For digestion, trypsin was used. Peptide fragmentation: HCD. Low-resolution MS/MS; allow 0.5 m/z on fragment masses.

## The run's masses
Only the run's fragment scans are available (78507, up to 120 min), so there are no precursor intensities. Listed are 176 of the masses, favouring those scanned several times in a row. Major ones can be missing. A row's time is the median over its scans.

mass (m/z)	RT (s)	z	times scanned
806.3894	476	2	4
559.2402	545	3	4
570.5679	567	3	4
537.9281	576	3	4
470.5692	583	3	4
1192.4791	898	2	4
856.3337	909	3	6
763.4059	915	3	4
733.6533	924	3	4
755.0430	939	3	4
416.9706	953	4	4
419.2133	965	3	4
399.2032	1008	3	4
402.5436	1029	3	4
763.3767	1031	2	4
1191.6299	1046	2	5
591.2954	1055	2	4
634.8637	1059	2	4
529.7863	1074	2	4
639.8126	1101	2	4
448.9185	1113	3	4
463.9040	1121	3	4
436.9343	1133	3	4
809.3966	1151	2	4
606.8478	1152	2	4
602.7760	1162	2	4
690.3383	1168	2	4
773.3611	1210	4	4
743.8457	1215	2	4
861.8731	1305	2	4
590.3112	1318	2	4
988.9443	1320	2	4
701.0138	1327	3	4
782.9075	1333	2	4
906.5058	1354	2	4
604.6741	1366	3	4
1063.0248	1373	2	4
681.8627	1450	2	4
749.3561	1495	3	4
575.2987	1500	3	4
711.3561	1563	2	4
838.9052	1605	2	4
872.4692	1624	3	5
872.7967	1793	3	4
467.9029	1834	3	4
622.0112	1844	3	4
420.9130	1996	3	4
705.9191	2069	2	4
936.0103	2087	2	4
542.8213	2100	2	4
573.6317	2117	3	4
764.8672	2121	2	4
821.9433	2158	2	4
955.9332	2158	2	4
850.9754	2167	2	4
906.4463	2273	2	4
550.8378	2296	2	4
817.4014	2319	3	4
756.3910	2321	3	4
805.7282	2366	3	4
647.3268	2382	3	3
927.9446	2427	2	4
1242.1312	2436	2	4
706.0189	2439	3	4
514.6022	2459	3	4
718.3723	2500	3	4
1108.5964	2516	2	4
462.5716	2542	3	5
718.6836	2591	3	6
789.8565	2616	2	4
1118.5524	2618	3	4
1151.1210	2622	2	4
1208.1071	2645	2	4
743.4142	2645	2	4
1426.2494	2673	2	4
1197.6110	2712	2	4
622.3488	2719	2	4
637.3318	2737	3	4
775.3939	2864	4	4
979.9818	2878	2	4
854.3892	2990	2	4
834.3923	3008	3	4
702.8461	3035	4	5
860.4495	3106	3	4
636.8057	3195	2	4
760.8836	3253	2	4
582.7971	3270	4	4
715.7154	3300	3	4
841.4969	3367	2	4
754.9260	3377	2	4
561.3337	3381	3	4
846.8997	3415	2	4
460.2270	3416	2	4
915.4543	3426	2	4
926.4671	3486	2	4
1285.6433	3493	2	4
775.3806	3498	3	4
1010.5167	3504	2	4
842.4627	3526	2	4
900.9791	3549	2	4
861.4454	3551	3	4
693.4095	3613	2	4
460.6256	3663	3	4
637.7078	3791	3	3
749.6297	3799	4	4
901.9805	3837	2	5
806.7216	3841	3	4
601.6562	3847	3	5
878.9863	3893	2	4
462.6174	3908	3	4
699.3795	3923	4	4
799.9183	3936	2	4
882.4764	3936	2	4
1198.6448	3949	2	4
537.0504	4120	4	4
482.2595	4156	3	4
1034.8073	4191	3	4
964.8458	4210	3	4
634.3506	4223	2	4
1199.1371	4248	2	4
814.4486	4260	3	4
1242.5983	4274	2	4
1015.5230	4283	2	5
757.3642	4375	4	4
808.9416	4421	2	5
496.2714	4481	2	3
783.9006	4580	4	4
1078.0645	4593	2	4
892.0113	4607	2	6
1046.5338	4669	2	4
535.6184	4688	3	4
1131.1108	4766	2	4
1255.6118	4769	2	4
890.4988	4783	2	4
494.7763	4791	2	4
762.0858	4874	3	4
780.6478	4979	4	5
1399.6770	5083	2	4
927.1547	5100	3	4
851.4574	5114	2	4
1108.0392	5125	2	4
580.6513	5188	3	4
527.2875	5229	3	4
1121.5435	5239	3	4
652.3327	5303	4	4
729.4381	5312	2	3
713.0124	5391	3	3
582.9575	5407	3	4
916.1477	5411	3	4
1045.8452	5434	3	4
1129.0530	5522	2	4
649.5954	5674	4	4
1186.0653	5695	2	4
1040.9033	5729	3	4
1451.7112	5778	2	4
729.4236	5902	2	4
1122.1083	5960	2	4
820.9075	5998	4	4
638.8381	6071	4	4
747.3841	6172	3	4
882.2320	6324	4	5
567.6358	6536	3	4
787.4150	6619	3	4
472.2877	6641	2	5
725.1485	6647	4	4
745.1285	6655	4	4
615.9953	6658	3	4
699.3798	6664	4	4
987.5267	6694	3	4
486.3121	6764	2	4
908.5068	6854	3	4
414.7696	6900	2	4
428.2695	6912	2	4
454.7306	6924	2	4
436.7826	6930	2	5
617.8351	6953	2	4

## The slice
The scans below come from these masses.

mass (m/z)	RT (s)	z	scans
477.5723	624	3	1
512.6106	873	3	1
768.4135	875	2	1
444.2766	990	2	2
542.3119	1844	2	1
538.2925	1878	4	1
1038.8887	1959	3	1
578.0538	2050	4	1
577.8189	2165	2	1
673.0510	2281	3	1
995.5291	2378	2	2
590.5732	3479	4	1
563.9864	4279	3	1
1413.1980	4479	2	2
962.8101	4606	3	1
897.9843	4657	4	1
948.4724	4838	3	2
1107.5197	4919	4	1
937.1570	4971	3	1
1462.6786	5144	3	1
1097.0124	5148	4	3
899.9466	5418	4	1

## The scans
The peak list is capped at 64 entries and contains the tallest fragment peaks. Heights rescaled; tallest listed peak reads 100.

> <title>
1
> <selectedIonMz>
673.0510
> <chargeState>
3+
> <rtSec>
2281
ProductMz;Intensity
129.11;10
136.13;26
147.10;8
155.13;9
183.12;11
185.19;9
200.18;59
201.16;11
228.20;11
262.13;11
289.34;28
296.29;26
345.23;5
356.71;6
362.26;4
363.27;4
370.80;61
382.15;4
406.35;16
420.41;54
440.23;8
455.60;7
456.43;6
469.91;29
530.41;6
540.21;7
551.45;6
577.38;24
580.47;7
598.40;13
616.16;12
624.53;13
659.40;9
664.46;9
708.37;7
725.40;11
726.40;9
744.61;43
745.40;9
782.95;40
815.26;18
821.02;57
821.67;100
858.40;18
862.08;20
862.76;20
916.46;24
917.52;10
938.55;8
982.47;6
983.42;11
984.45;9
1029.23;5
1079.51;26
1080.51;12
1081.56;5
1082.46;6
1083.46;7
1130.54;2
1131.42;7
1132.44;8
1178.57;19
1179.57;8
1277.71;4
Peak annotations:
m/z 147.10: y1+
m/z 530.41: y4+
m/z 659.40: y5+
m/z 916.46: y8+
m/z 1079.51: y9+
m/z 540.21: y9++
m/z 1178.57: y10+
m/z 1277.71: y11+
m/z 440.23: b4+
m/z 577.38: b5+
m/z 289.34: b5++
m/z 370.80: b6++
m/z 420.41: b7++
m/z 938.55: b8+
m/z 469.91: b8++
m/z 551.45: b9++
m/z 744.61: b13++
m/z 858.40: b15++
m/z 624.53: b16+++
m/z 1083.46: b9-H2O+
m/z 129.11: a1+ or y1-H2O+
m/z 136.13: imm. Y
m/z 917.52: y8+ M+1
m/z 1080.51: y9+ M+1
m/z 1179.57: y10+ M+1
Ranked matches:
#1 RLGLHYVVYSGLENIRK (confidence 99%)

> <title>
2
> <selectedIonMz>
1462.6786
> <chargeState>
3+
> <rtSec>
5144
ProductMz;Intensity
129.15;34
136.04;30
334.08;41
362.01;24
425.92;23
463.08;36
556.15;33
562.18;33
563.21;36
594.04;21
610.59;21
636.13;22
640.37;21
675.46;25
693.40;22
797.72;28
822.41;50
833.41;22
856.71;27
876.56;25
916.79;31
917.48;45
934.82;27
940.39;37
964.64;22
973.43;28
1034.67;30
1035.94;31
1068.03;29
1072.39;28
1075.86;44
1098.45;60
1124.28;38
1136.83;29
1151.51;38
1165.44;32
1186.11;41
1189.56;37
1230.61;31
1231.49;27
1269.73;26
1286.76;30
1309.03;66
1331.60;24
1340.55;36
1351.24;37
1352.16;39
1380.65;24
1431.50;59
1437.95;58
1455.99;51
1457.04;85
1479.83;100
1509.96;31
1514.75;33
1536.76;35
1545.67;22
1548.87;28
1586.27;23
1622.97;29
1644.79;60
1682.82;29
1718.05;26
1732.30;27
Peak annotations:
m/z 362.01: y4+
m/z 1189.56: y11+
m/z 964.64: y17++
m/z 1151.51: y21++
m/z 1352.16: y24++
m/z 1380.65: y25++
m/z 1431.50: y26++
m/z 1479.83: y27++
m/z 334.08: b2+
m/z 463.08: b3+
m/z 675.46: b5+
m/z 1286.76: b23++
m/z 129.15: y1-H2O+
m/z 562.18: y6+ or b4+
m/z 1269.73: y35-H2O+++ or b33-H2O+++
m/z 136.04: imm. Y
Ranked matches:
#1 FWEVISDEHGIDPTGTYHGDSDLQLDRISVYYN[+0.9840]EATGGK (confidence 45%)
#2 FWEVISDEHGIDPTGTYHGDSDLQ[+0.9840]LDRISVYYNEATGGK (confidence 10%)
Too few site-determining ions to place the modification firmly.

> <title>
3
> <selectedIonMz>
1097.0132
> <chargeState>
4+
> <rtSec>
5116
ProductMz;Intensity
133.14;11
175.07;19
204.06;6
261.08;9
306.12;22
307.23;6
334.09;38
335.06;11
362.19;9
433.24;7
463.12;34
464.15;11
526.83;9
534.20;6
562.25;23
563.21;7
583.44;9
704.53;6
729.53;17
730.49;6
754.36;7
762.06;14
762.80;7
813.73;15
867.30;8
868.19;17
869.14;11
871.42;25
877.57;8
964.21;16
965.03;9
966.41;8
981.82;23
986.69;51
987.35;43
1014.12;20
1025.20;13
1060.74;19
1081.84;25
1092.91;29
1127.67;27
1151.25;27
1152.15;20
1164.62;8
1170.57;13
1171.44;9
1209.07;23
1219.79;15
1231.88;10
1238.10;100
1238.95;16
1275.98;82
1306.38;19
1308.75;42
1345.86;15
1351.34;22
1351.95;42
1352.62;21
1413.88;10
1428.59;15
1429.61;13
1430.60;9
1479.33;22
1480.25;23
Peak annotations:
m/z 204.06: y2+
m/z 261.08: y3+
m/z 362.19: y4+
m/z 433.24: y5+
m/z 729.53: y13++
m/z 964.21: y17++
m/z 1151.25: y21++
m/z 1219.79: y22++
m/z 1351.95: y24++
m/z 1479.33: y27++
m/z 986.69: y27+++
m/z 1081.84: y30+++
m/z 1308.75: y36+++
m/z 334.09: b2+
m/z 463.12: b3+
m/z 877.57: b7+
m/z 1428.59: b12+
m/z 704.53: y19-H2O+++
m/z 754.36: b13-H2O++
m/z 306.12: a2+
m/z 534.20: a4+
m/z 562.25: y6+ or b4+
m/z 813.73: y22+++ or b14++
m/z 1170.57: y11-H2O+ or y32+++
m/z 464.15: b3+ M+1
m/z 1429.61: b12+ M+1
Ranked matches:
#1 FWEVISDEHGIDPTGTYHGDSDLQLDRISVYYNEATGGK (confidence 99%)

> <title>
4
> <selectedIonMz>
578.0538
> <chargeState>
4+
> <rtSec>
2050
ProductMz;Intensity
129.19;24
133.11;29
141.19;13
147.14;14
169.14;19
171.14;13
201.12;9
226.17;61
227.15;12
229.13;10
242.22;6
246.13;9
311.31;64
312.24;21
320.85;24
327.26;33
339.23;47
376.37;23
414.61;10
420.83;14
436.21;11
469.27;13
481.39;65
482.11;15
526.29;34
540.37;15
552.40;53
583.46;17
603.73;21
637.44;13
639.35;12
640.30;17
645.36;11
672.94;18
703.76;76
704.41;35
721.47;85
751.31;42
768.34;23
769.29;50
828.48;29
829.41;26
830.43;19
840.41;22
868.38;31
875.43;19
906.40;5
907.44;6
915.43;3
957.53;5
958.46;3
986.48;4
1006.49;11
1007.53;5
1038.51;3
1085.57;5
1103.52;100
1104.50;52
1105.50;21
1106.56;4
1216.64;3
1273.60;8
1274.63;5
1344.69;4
Peak annotations:
m/z 147.14: y1+
m/z 645.36: y5+
m/z 875.43: y7+
m/z 1006.49: y8+
m/z 1103.52: y9+
m/z 552.40: y9++
m/z 1216.64: y10+
m/z 1273.60: y11+
m/z 637.44: y11++
m/z 1344.69: y12+
m/z 672.94: y12++
m/z 721.47: y13++
m/z 481.39: y13+++
m/z 769.29: b7+
m/z 868.38: b8+
m/z 603.73: b12++
m/z 768.34: b15++
m/z 1085.57: y9-H2O+
m/z 469.27: b4-H2O+
m/z 526.29: b5-H2O+
m/z 751.31: b7-H2O+
m/z 840.41: a8+
m/z 129.19: y1-H2O+ or y2-H2O++
m/z 1007.53: y8+ M+1
m/z 1104.50: y9+ M+1
m/z 1274.63: y11+ M+1
Ranked matches:
#1 ENSRGPQVPAGLPMTEEQLKK (confidence 99%)

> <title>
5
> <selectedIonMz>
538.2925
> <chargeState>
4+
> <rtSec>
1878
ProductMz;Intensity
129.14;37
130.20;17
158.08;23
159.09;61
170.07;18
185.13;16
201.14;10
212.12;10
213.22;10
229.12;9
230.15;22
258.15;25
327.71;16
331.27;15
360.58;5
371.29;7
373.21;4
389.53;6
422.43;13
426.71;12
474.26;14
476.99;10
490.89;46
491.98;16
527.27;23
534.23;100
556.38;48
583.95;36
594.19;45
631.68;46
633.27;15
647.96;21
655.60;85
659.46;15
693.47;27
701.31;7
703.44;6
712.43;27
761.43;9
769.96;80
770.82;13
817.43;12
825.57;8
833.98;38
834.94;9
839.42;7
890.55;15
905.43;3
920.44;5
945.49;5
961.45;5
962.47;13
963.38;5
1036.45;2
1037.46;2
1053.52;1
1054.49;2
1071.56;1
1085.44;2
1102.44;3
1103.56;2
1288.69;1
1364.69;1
Peak annotations:
m/z 331.27: y2+
m/z 422.43: y7++
m/z 490.89: y8++
m/z 360.58: y9+++
m/z 583.95: y10++
m/z 389.53: y10+++
m/z 647.96: y11++
m/z 712.43: y12++
m/z 769.96: y13++
m/z 833.98: y14++
m/z 556.38: y14+++
m/z 890.55: y15++
m/z 594.19: y15+++
m/z 631.68: y16+++
m/z 655.60: y17+++
m/z 258.15: b2+
m/z 371.29: b3+
m/z 1071.56: b9+
m/z 659.46: b17+++
m/z 158.08: y1-NH3+
m/z 962.47: y8-H2O+
m/z 703.44: y12-H2O++
m/z 839.42: b7-NH3+
m/z 1054.49: b9-NH3+
m/z 527.27: b9-H2O++
m/z 230.15: a2+
m/z 534.23: p-H2O++++
m/z 159.09: imm. W
m/z 963.38: y8-H2O+ M+1
Ranked matches:
#1 WALLKDEQSVHQIAAERR (confidence 99%)

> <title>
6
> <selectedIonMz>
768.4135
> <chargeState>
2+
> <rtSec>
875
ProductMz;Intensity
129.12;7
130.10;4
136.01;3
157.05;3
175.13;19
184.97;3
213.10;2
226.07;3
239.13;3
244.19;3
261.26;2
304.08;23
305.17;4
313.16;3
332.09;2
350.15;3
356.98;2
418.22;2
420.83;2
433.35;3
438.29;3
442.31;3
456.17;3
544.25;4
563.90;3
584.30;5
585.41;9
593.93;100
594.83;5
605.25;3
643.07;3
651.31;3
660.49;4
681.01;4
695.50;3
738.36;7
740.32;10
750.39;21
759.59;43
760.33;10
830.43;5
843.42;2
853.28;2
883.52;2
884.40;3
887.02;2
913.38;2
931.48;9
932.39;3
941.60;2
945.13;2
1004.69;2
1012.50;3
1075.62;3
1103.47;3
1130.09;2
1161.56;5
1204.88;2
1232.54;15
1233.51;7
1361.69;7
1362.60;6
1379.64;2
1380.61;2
Peak annotations:
m/z 175.13: y1+
m/z 304.08: y2+
m/z 830.43: y7+
m/z 931.48: y8+
m/z 544.25: y9++
m/z 593.93: y10++
m/z 651.31: y11++
m/z 350.15: b3+
m/z 605.25: b5+
m/z 1103.47: b10+
m/z 1232.54: b11+
m/z 1361.69: b12+
m/z 157.05: y1-H2O+
m/z 913.38: y8-H2O+
m/z 332.09: b3-H2O+
m/z 1075.62: a10+
m/z 759.59: p-H2O++
m/z 760.33: p-NH3++
m/z 932.39: y8+ M+1
m/z 1233.51: b11+ M+1
m/z 1362.60: b12+ M+1
Ranked matches:
#1 FSDVRTGLKVEER (confidence 99%)

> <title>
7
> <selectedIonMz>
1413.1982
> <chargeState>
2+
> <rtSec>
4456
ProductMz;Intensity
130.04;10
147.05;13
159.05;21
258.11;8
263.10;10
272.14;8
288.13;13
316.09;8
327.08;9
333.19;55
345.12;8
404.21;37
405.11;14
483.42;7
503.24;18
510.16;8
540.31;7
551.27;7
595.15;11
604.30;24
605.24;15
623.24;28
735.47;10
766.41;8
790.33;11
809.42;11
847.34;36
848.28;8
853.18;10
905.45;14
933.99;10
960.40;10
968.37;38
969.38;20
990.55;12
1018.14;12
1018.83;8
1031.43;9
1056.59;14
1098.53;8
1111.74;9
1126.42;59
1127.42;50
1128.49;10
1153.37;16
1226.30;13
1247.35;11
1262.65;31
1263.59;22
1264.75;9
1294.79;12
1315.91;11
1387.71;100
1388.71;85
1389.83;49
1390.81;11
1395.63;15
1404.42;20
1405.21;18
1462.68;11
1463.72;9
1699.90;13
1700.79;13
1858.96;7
Peak annotations:
m/z 147.05: y1+
m/z 333.19: y2+
m/z 404.21: y3+
m/z 503.24: y4+
m/z 604.30: y5+
m/z 790.33: y6+
m/z 847.34: y7+
m/z 960.40: y8+
m/z 1031.43: y9+
m/z 766.41: y15++
m/z 1699.90: y17+
m/z 263.10: b2+
m/z 968.37: b8+
m/z 1126.42: b10+
m/z 1294.79: b12+
m/z 1395.63: b13+
m/z 1111.74: b22++
m/z 1247.35: b25++
m/z 130.04: y1-NH3+
m/z 316.09: y2-NH3+
m/z 1098.53: a10+
m/z 1404.42: p-H2O++
m/z 159.05: imm. W
m/z 405.11: y3+ M+1
m/z 848.28: y7+ M+1
m/z 969.38: b8+ M+1
m/z 1127.42: b10+ M+1
m/z 1700.79: y17+ M+1
Ranked matches:
#1 YVLTGRYDSAPATDGSGT[-18.0106]ALGWTVAWK (confidence 35%)
#2 YVLTGRYDSAPATD[-18.0106]GSGTALGWTVAWK (confidence 30%)
#3 YVLTGRYDSAPATDGS[-18.0106]GTALGWTVAWK (confidence 25%)
Too few site-determining ions to place the modification firmly.

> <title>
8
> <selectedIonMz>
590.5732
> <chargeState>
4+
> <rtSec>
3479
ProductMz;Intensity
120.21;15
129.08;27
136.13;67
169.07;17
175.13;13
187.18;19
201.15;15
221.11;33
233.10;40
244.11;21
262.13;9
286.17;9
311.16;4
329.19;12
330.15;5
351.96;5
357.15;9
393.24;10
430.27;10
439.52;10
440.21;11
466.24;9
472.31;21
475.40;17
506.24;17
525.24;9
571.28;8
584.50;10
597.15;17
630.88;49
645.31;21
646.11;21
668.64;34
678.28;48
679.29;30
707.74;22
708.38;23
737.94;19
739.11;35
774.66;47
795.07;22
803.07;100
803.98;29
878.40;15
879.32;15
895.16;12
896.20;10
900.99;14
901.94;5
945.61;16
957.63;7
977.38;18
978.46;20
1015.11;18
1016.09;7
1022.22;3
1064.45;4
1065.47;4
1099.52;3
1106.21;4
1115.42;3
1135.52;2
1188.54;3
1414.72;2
Peak annotations:
m/z 175.13: y1+
m/z 262.13: y2+
m/z 878.40: y7+
m/z 645.31: y11++
m/z 737.94: y13++
m/z 795.07: y14++
m/z 895.16: y16++
m/z 945.61: y17++
m/z 630.88: y17+++
m/z 668.64: y18+++
m/z 129.08: b2+
m/z 244.11: b3+
m/z 357.15: b4+
m/z 571.28: b6+
m/z 286.17: b6++
m/z 584.50: b12++
m/z 1135.52: y21-H2O++
m/z 329.19: a4+
m/z 597.15: y16+++ or y10++
m/z 120.21: imm. F
Ranked matches:
#1 AGDIITSLNGKPLNSFAELRSR (confidence 99%)

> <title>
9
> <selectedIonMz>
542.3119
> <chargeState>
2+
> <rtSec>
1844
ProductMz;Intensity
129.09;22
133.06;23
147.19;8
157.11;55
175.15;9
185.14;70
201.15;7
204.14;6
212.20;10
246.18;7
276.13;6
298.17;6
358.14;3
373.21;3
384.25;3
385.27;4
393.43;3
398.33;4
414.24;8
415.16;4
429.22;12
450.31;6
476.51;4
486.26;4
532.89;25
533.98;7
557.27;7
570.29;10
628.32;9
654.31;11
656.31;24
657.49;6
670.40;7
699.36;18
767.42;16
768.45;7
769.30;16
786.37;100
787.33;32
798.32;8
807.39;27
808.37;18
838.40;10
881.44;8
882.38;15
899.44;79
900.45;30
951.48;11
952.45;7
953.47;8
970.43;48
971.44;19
Peak annotations:
m/z 133.06: y1+
m/z 246.18: y2+
m/z 414.24: y4+
m/z 570.29: y5+
m/z 699.36: y6+
m/z 786.37: y7+
m/z 899.44: y8+
m/z 450.31: y8++
m/z 970.43: y9+
m/z 185.14: b2+
m/z 298.17: b3+
m/z 385.27: b4+
m/z 670.40: b6+
m/z 767.42: b7+
m/z 838.40: b8+
m/z 951.48: b9+
m/z 769.30: y7-NH3+
m/z 881.44: y8-H2O+
m/z 882.38: y8-NH3+
m/z 953.47: y9-NH3+
m/z 157.11: a2+
m/z 787.33: y7+ M+1
m/z 900.45: y8+ M+1
m/z 971.44: y9+ M+1
Ranked matches:
#1 IAISERPALN (confidence 99%)

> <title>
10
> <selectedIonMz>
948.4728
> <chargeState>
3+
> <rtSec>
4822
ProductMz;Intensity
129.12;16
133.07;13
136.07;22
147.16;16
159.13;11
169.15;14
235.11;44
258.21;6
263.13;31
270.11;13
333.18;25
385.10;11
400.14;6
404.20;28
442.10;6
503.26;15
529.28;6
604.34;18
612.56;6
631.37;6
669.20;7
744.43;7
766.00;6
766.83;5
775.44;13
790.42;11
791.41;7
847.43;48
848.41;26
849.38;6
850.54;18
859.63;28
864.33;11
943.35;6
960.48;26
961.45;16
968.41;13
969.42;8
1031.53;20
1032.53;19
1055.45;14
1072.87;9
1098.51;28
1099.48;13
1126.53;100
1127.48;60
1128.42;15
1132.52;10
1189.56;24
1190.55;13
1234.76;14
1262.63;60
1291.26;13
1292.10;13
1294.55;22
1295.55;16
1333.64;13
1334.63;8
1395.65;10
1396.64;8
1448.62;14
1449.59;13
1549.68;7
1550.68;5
Peak annotations:
m/z 147.16: y1+
m/z 333.18: y2+
m/z 404.20: y3+
m/z 503.26: y4+
m/z 604.34: y5+
m/z 790.42: y6+
m/z 847.43: y7+
m/z 960.48: y8+
m/z 1031.53: y9+
m/z 1132.52: y10+
m/z 1189.56: y11+
m/z 1333.64: y13+
m/z 1448.62: y14+
m/z 859.63: y17++
m/z 1234.76: y24++
m/z 1291.26: y25++
m/z 263.13: b2+
m/z 968.41: b8+
m/z 1055.45: b9+
m/z 1126.53: b10+
m/z 612.56: b11++
m/z 1294.55: b12+
m/z 1395.65: b13+
m/z 129.12: y1-H2O+
m/z 850.54: y17-H2O++
m/z 235.11: a2+
m/z 1098.51: a10+
m/z 775.44: y15++ or b15-H2O++
m/z 136.07: imm. Y
m/z 159.13: imm. W
m/z 791.41: y6+ M+1
m/z 848.41: y7+ M+1
m/z 961.45: y8+ M+1
m/z 969.42: b8+ M+1
m/z 1127.48: b10+ M+1
m/z 1190.55: y11+ M+1
m/z 1295.55: b12+ M+1
m/z 1334.63: y13+ M+1
m/z 1396.64: b13+ M+1
m/z 1449.59: y14+ M+1
Ranked matches:
#1 YVLTGRYDSAPATDGSGTALGWTVAWK (confidence 99%)

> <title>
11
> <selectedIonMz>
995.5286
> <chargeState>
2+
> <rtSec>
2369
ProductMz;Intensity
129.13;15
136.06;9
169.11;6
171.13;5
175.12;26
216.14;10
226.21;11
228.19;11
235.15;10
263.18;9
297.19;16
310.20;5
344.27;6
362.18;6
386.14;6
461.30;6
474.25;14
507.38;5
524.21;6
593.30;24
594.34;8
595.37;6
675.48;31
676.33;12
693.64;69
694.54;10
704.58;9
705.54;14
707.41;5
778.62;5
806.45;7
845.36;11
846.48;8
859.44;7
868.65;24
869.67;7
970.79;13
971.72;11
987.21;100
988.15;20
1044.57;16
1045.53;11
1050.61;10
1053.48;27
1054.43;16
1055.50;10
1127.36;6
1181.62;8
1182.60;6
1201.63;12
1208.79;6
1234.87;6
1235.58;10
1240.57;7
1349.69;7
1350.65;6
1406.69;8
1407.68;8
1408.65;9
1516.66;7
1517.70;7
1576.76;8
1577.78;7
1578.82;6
Peak annotations:
m/z 175.12: y1+
m/z 474.25: y3+
m/z 859.44: y7+
m/z 693.64: y11++
m/z 263.18: b2+
m/z 362.18: b3+
m/z 1516.66: b13+
m/z 1240.57: y10-NH3+
m/z 235.15: a2+
m/z 705.54: a6+
m/z 136.06: imm. Y
m/z 1517.70: b13+ M+1
Ranked matches:
#1 VYVQDKLREQGAELWR (confidence 99%)

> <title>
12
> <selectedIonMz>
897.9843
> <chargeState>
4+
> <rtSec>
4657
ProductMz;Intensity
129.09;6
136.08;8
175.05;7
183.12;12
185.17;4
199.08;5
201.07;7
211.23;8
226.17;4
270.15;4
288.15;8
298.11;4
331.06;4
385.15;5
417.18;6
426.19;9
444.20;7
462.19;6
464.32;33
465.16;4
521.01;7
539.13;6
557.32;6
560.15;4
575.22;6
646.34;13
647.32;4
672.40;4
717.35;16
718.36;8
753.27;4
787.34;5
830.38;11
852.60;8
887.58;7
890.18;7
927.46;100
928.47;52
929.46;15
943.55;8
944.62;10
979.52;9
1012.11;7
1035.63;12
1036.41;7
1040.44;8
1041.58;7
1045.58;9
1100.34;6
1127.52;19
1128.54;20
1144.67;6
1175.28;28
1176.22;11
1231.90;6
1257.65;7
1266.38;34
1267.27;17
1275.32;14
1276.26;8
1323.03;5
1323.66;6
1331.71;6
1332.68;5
Peak annotations:
m/z 288.15: y2+
m/z 417.18: y3+
m/z 717.35: y6+
m/z 927.46: y8+
m/z 464.32: y8++
m/z 1040.44: y9+
m/z 1127.52: y10+
m/z 1012.11: y19++
m/z 462.19: b5+
m/z 575.22: b6+
m/z 1175.28: b24++
m/z 1275.32: b26++
m/z 1331.71: b27++
m/z 270.15: y2-H2O+
m/z 331.06: b4-H2O+
m/z 444.20: b5-H2O+
m/z 557.32: b6-H2O+
m/z 1266.38: b26-H2O++
m/z 646.34: y5+ or b7+
m/z 830.38: y7+ or b9+
m/z 718.36: y6+ M+1
m/z 928.47: y8+ M+1
Ranked matches:
#1 SSSSLLASPSHIAAKEPTPSIASD[+14.0157]ISLPIATQELR (confidence 25%)
#2 SSSSLLASPSHIAAKE[+14.0157]PTPSIASDISLPIATQELR (confidence 10%)
Too few site-determining ions to place the modification firmly.

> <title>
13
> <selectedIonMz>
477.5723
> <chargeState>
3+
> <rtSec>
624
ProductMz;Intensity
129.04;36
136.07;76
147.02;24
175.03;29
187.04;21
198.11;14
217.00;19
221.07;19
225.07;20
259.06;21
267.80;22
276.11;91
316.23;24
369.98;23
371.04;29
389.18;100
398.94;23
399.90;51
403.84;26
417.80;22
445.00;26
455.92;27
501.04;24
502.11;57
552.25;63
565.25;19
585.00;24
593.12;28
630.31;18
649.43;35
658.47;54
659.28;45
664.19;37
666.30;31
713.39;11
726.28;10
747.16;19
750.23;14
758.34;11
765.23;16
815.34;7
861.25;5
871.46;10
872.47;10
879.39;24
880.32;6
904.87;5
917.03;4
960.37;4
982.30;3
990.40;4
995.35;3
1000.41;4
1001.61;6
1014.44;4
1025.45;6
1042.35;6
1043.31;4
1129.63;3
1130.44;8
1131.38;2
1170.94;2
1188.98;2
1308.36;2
Peak annotations:
m/z 175.03: y1+
m/z 276.11: y2+
m/z 389.18: y3+
m/z 552.25: y4+
m/z 666.30: y5+
m/z 982.30: y9+
m/z 147.02: b2++
m/z 225.07: b3++
m/z 593.12: b5+
m/z 664.19: b6+
m/z 765.23: b7+
m/z 879.39: b8+
m/z 1042.35: b9+
m/z 259.06: y2-NH3+
m/z 861.25: b8-H2O+
m/z 1025.45: b9-NH3+
m/z 565.25: a5+
m/z 1014.44: a9+
m/z 136.07: imm. Y
m/z 880.32: b8+ M+1
m/z 1043.31: b9+ M+1
Ranked matches:
#1 YERGSATNYITR (confidence 99%)

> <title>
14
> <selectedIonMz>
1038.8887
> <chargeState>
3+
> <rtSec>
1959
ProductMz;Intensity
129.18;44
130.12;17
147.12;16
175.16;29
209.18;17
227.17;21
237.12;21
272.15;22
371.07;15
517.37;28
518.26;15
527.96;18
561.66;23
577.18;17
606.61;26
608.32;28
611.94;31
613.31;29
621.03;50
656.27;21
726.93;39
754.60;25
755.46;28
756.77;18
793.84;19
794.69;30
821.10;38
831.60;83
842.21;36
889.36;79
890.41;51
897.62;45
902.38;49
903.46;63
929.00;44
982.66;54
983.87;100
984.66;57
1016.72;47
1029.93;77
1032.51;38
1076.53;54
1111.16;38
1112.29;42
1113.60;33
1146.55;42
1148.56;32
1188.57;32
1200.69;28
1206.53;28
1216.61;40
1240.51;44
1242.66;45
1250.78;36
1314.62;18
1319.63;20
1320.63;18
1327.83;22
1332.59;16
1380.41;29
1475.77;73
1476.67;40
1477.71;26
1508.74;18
Peak annotations: no ion series assigned
Ranked matches: unidentified

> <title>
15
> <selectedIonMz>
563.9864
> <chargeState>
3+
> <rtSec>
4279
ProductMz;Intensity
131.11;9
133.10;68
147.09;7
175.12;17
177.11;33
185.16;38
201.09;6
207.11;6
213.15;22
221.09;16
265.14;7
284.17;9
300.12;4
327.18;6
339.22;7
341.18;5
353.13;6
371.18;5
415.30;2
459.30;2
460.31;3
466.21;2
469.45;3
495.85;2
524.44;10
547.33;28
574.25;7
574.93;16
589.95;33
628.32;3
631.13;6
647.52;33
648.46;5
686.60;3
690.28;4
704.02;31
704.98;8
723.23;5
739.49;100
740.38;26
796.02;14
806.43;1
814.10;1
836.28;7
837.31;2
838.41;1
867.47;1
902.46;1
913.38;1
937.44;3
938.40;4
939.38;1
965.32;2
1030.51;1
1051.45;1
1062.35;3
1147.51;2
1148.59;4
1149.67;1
Peak annotations: no ion series assigned
Ranked matches: no reliable match

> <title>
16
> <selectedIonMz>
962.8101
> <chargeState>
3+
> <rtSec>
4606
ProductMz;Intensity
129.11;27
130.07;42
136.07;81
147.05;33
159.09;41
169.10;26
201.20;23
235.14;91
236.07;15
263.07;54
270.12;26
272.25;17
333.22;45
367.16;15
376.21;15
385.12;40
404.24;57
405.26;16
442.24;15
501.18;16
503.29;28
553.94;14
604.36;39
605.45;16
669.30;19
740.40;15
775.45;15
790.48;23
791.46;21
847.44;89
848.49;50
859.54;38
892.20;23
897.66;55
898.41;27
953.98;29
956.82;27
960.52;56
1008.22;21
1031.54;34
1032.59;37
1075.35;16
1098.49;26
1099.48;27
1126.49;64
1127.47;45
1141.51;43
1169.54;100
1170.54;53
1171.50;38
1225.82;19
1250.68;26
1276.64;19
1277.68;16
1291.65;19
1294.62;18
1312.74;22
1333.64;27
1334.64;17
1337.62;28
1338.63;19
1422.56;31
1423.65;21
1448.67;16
Peak annotations: no ion series assigned
Ranked matches: unknown

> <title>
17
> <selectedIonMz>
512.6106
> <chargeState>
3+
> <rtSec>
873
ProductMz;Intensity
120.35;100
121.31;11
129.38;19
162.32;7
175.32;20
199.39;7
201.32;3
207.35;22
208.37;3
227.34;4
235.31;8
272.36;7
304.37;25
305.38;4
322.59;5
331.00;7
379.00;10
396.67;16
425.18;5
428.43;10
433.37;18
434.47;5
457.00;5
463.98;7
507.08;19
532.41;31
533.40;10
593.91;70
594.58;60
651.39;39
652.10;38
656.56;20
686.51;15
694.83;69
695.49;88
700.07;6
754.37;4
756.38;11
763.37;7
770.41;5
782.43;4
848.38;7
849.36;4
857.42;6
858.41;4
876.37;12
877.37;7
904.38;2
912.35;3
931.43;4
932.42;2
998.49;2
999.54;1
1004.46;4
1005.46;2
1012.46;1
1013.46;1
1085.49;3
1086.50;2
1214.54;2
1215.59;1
Same neutral mass as scan 6, at another charge and at about the same time. Shared peaks include scan 6's y1+, y2+, y10++ and y11++.
Peak annotations:
m/z 175.32: y1+
m/z 304.37: y2+
m/z 433.37: y3+
m/z 532.41: y4+
m/z 331.00: y5++
m/z 593.91: y10++
m/z 396.67: y10+++
m/z 651.39: y11++
m/z 694.83: y12++
m/z 235.31: b2+
m/z 207.35: a2+
m/z 507.08: p-H2O+++
m/z 120.35: imm. F
m/z 434.47: y3+ M+1
m/z 533.40: y4+ M+1
Ranked matches:
#1 FSDVRTGLKVEER (confidence 99%)

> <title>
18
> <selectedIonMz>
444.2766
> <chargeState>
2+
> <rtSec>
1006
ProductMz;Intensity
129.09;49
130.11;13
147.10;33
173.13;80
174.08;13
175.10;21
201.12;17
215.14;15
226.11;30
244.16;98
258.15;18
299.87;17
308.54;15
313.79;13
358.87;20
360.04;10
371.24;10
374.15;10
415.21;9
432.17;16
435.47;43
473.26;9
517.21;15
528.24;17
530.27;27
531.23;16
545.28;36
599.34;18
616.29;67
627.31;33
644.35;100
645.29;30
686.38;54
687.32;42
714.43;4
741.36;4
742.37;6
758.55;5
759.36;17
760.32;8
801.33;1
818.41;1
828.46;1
Peak annotations:
m/z 147.10: y1+
m/z 244.16: y2+
m/z 759.36: y6+
m/z 432.17: b3+
m/z 545.28: b4+
m/z 644.35: b5+
m/z 741.36: b6+
m/z 129.09: y1-H2O+
m/z 226.11: y2-H2O+
m/z 742.37: y6-NH3+
m/z 258.15: b2-H2O+
m/z 415.21: b3-NH3+
m/z 528.24: b4-NH3+
m/z 627.31: b5-NH3+
m/z 435.47: p-H2O++
m/z 645.29: b5+ M+1
m/z 760.32: y6+ M+1
Ranked matches:
#1 QFRLVPK (confidence 98%)

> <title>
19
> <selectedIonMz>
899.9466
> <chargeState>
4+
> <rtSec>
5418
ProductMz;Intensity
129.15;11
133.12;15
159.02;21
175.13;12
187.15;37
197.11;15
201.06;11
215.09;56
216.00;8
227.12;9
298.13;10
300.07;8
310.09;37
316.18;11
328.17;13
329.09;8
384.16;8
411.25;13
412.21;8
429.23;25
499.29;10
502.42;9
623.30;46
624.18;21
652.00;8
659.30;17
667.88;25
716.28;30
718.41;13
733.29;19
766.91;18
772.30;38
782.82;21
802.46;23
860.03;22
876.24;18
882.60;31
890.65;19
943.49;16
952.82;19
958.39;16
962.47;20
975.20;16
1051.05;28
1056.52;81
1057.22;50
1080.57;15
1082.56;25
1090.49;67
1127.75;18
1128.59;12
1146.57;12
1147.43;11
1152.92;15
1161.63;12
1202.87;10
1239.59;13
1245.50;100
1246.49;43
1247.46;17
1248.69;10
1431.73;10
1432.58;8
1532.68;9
Peak annotations:
m/z 175.13: y1+
m/z 733.29: y5+
m/z 962.47: y7+
m/z 1245.50: y10+
m/z 623.30: y10++
m/z 1431.73: y11+
m/z 1532.68: y12+
m/z 766.91: y12++
m/z 975.20: y16++
m/z 1082.56: y18++
m/z 1146.57: y19++
m/z 1202.87: y20++
m/z 1056.52: y27+++
m/z 1090.49: y28+++
m/z 1161.63: y30+++
m/z 215.09: b2+
m/z 328.17: b3+
m/z 429.23: b4+
m/z 197.11: b2-H2O+
m/z 310.09: b3-H2O+
m/z 411.25: b4-H2O+
m/z 187.15: a2+
m/z 802.46: y13++ or y20+++
m/z 159.02: imm. W
m/z 1246.49: y10+ M+1
m/z 1432.58: y11+ M+1
Ranked matches:
#1 LTITPETINHALQSQDMVATWPADTKEGWWR via the M+1 peak (confidence 75%)
#2 LTITPETIN[+0.9840]HALQSQDMVATWPADTKEGWWR (confidence 10%)
Deamidation and a 13C precursor both add about 1 Da.

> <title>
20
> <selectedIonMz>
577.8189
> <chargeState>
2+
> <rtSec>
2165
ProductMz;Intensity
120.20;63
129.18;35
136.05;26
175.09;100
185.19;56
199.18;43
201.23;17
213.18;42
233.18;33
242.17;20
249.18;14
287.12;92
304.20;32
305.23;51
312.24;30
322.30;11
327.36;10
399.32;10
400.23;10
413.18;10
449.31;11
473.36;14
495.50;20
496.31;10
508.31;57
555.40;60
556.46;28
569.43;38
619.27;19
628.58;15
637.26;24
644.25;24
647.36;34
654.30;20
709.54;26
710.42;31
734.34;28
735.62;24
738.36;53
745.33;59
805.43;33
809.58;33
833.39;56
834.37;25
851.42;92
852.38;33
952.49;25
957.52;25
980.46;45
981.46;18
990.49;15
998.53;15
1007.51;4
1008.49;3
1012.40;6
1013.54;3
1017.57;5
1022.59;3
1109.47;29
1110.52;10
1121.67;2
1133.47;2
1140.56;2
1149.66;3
Peak annotations:
m/z 175.09: y1+
m/z 322.30: y2+
m/z 508.31: y4+
m/z 637.26: y5+
m/z 738.36: y6+
m/z 851.42: y7+
m/z 1007.51: y8+
m/z 304.20: b2+
m/z 647.36: b5+
m/z 734.34: b6+
m/z 833.39: b7+
m/z 980.46: b8+
m/z 619.27: y5-H2O+
m/z 990.49: y8-NH3+
m/z 287.12: b2-NH3+
m/z 399.32: b3-H2O+
m/z 952.49: a8+
m/z 852.38: y7+ M+1
m/z 981.46: b8+ M+1
m/z 1008.49: y8+ M+1
Ranked matches:
#1 FRITESVFR (confidence 99%)

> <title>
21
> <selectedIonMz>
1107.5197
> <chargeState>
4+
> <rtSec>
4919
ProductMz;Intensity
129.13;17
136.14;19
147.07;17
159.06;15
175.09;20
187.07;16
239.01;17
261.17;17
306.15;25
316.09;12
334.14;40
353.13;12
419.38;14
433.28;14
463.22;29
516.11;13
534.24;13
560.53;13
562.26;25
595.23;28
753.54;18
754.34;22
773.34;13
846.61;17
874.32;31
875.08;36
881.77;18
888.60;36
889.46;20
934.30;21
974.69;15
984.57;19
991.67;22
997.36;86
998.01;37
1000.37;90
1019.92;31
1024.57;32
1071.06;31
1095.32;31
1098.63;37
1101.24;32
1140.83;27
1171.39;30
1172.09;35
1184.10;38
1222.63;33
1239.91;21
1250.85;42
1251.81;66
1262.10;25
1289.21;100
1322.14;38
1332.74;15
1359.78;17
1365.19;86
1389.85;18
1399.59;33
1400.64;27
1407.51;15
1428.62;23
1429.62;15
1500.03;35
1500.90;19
Peak annotations:
m/z 147.07: y1+
m/z 261.17: y3+
m/z 433.28: y5+
m/z 1101.24: y10+
m/z 1171.39: y21++
m/z 1239.91: y22++
m/z 881.77: y23+++
m/z 934.30: y25+++
m/z 1500.03: y27++
m/z 1000.37: y27+++
m/z 1095.32: y30+++
m/z 1184.10: y32+++
m/z 1222.63: y33+++
m/z 1365.19: y37+++
m/z 334.14: b2+
m/z 463.22: b3+
m/z 1428.62: b12+
m/z 974.69: b17++
m/z 1407.51: b25++
m/z 129.13: y1-H2O+
m/z 187.07: y2-NH3+
m/z 316.09: b2-H2O+
m/z 306.15: a2+
m/z 534.24: a4+
m/z 562.26: y6+ or b4+
m/z 984.57: y17++ or y9-H2O+
m/z 1289.21: y35+++ or b33+++
m/z 136.14: imm. Y
m/z 159.06: imm. W
m/z 1429.62: b12+ M+1
Ranked matches:
#1 FWEVISDEHGIDPTGTYHGDSDLQLERINVYYNEATGGK via the M+1 peak (confidence 80%)

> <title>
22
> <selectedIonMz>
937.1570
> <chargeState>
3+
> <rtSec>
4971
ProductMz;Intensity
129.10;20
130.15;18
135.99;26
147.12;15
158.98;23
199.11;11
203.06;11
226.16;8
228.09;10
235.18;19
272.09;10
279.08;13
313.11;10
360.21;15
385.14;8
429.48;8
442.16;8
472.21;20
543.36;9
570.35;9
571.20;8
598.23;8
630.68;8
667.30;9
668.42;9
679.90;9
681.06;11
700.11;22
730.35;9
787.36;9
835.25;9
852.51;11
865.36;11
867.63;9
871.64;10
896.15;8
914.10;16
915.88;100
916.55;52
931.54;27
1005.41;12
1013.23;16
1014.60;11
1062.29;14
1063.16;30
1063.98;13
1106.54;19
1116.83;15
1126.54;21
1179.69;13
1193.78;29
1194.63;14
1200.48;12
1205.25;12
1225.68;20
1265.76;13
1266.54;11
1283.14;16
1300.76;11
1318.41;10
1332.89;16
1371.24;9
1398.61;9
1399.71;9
Peak annotations:
m/z 147.12: y1+
m/z 360.21: y4+
m/z 429.48: y8++
m/z 543.36: y10++
m/z 1200.48: y11+
m/z 1398.61: y13+
m/z 700.11: y13++
m/z 235.18: b2+
m/z 1225.68: b21++
m/z 1283.14: b23++
m/z 129.10: y1-H2O+
m/z 228.09: y2-H2O+
m/z 472.21: y5-NH3+
m/z 570.35: y6-H2O+
m/z 1179.69: b10-NH3+
m/z 931.54: p-H2O+++
m/z 135.99: imm. Y
m/z 1399.71: y13+ M+1
Ranked matches:
#1 YAGERVM[+15.9949]LLFTNPTDVERLVEGGVK (confidence 45%)
#2 YAGERVM[+15.9949]LLFTNPTDVERIVEGGVK (confidence 45%)
The I/L forms fit the peaks equally well.

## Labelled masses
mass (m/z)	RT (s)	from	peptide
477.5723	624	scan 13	YERGSATNYITR
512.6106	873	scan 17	FSDVRTGLKVEER
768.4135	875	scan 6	FSDVRTGLKVEER
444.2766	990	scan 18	QFRLVPK
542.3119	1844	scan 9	IAISERPALN
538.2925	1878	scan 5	WALLKDEQSVHQIAAERR
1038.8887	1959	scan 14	not assigned
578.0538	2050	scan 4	ENSRGPQVPAGLPMTEEQLKK
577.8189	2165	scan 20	FRITESVFR
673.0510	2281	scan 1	RLGLHYVVYSGLENIRK
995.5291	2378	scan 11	VYVQDKLREQGAELWR
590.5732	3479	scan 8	AGDIITSLNGKPLNSFAELRSR
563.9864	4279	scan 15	not assigned
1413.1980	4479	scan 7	YVLTGRYDSAPATDGSGT[-18.0106]ALGWTVAWK (site uncertain)
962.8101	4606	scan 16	not assigned
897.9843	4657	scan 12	SSSSLLASPSHIAAKEPTPSIASD[+14.0157]ISLPIATQELR (only a guess)
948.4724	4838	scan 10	YVLTGRYDSAPATDGSGTALGWTVAWK
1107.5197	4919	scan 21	FWEVISDEHGIDPTGTYHGDSDLQLERINVYYNEATGGK via the M+1 peak (uncertain)
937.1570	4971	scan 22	YAGERVM[+15.9949]LLFTNPTDVERLVEGGVK (I or L uncertain)
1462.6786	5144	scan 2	FWEVISDEHGIDPTGTYHGDSDLQLDRISVYYN[+0.9840]EATGGK (only a guess)
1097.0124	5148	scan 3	FWEVISDEHGIDPTGTYHGDSDLQLDRISVYYNEATGGK
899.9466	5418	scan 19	LTITPETINHALQSQDMVATWPADTKEGWWR via the M+1 peak (uncertain)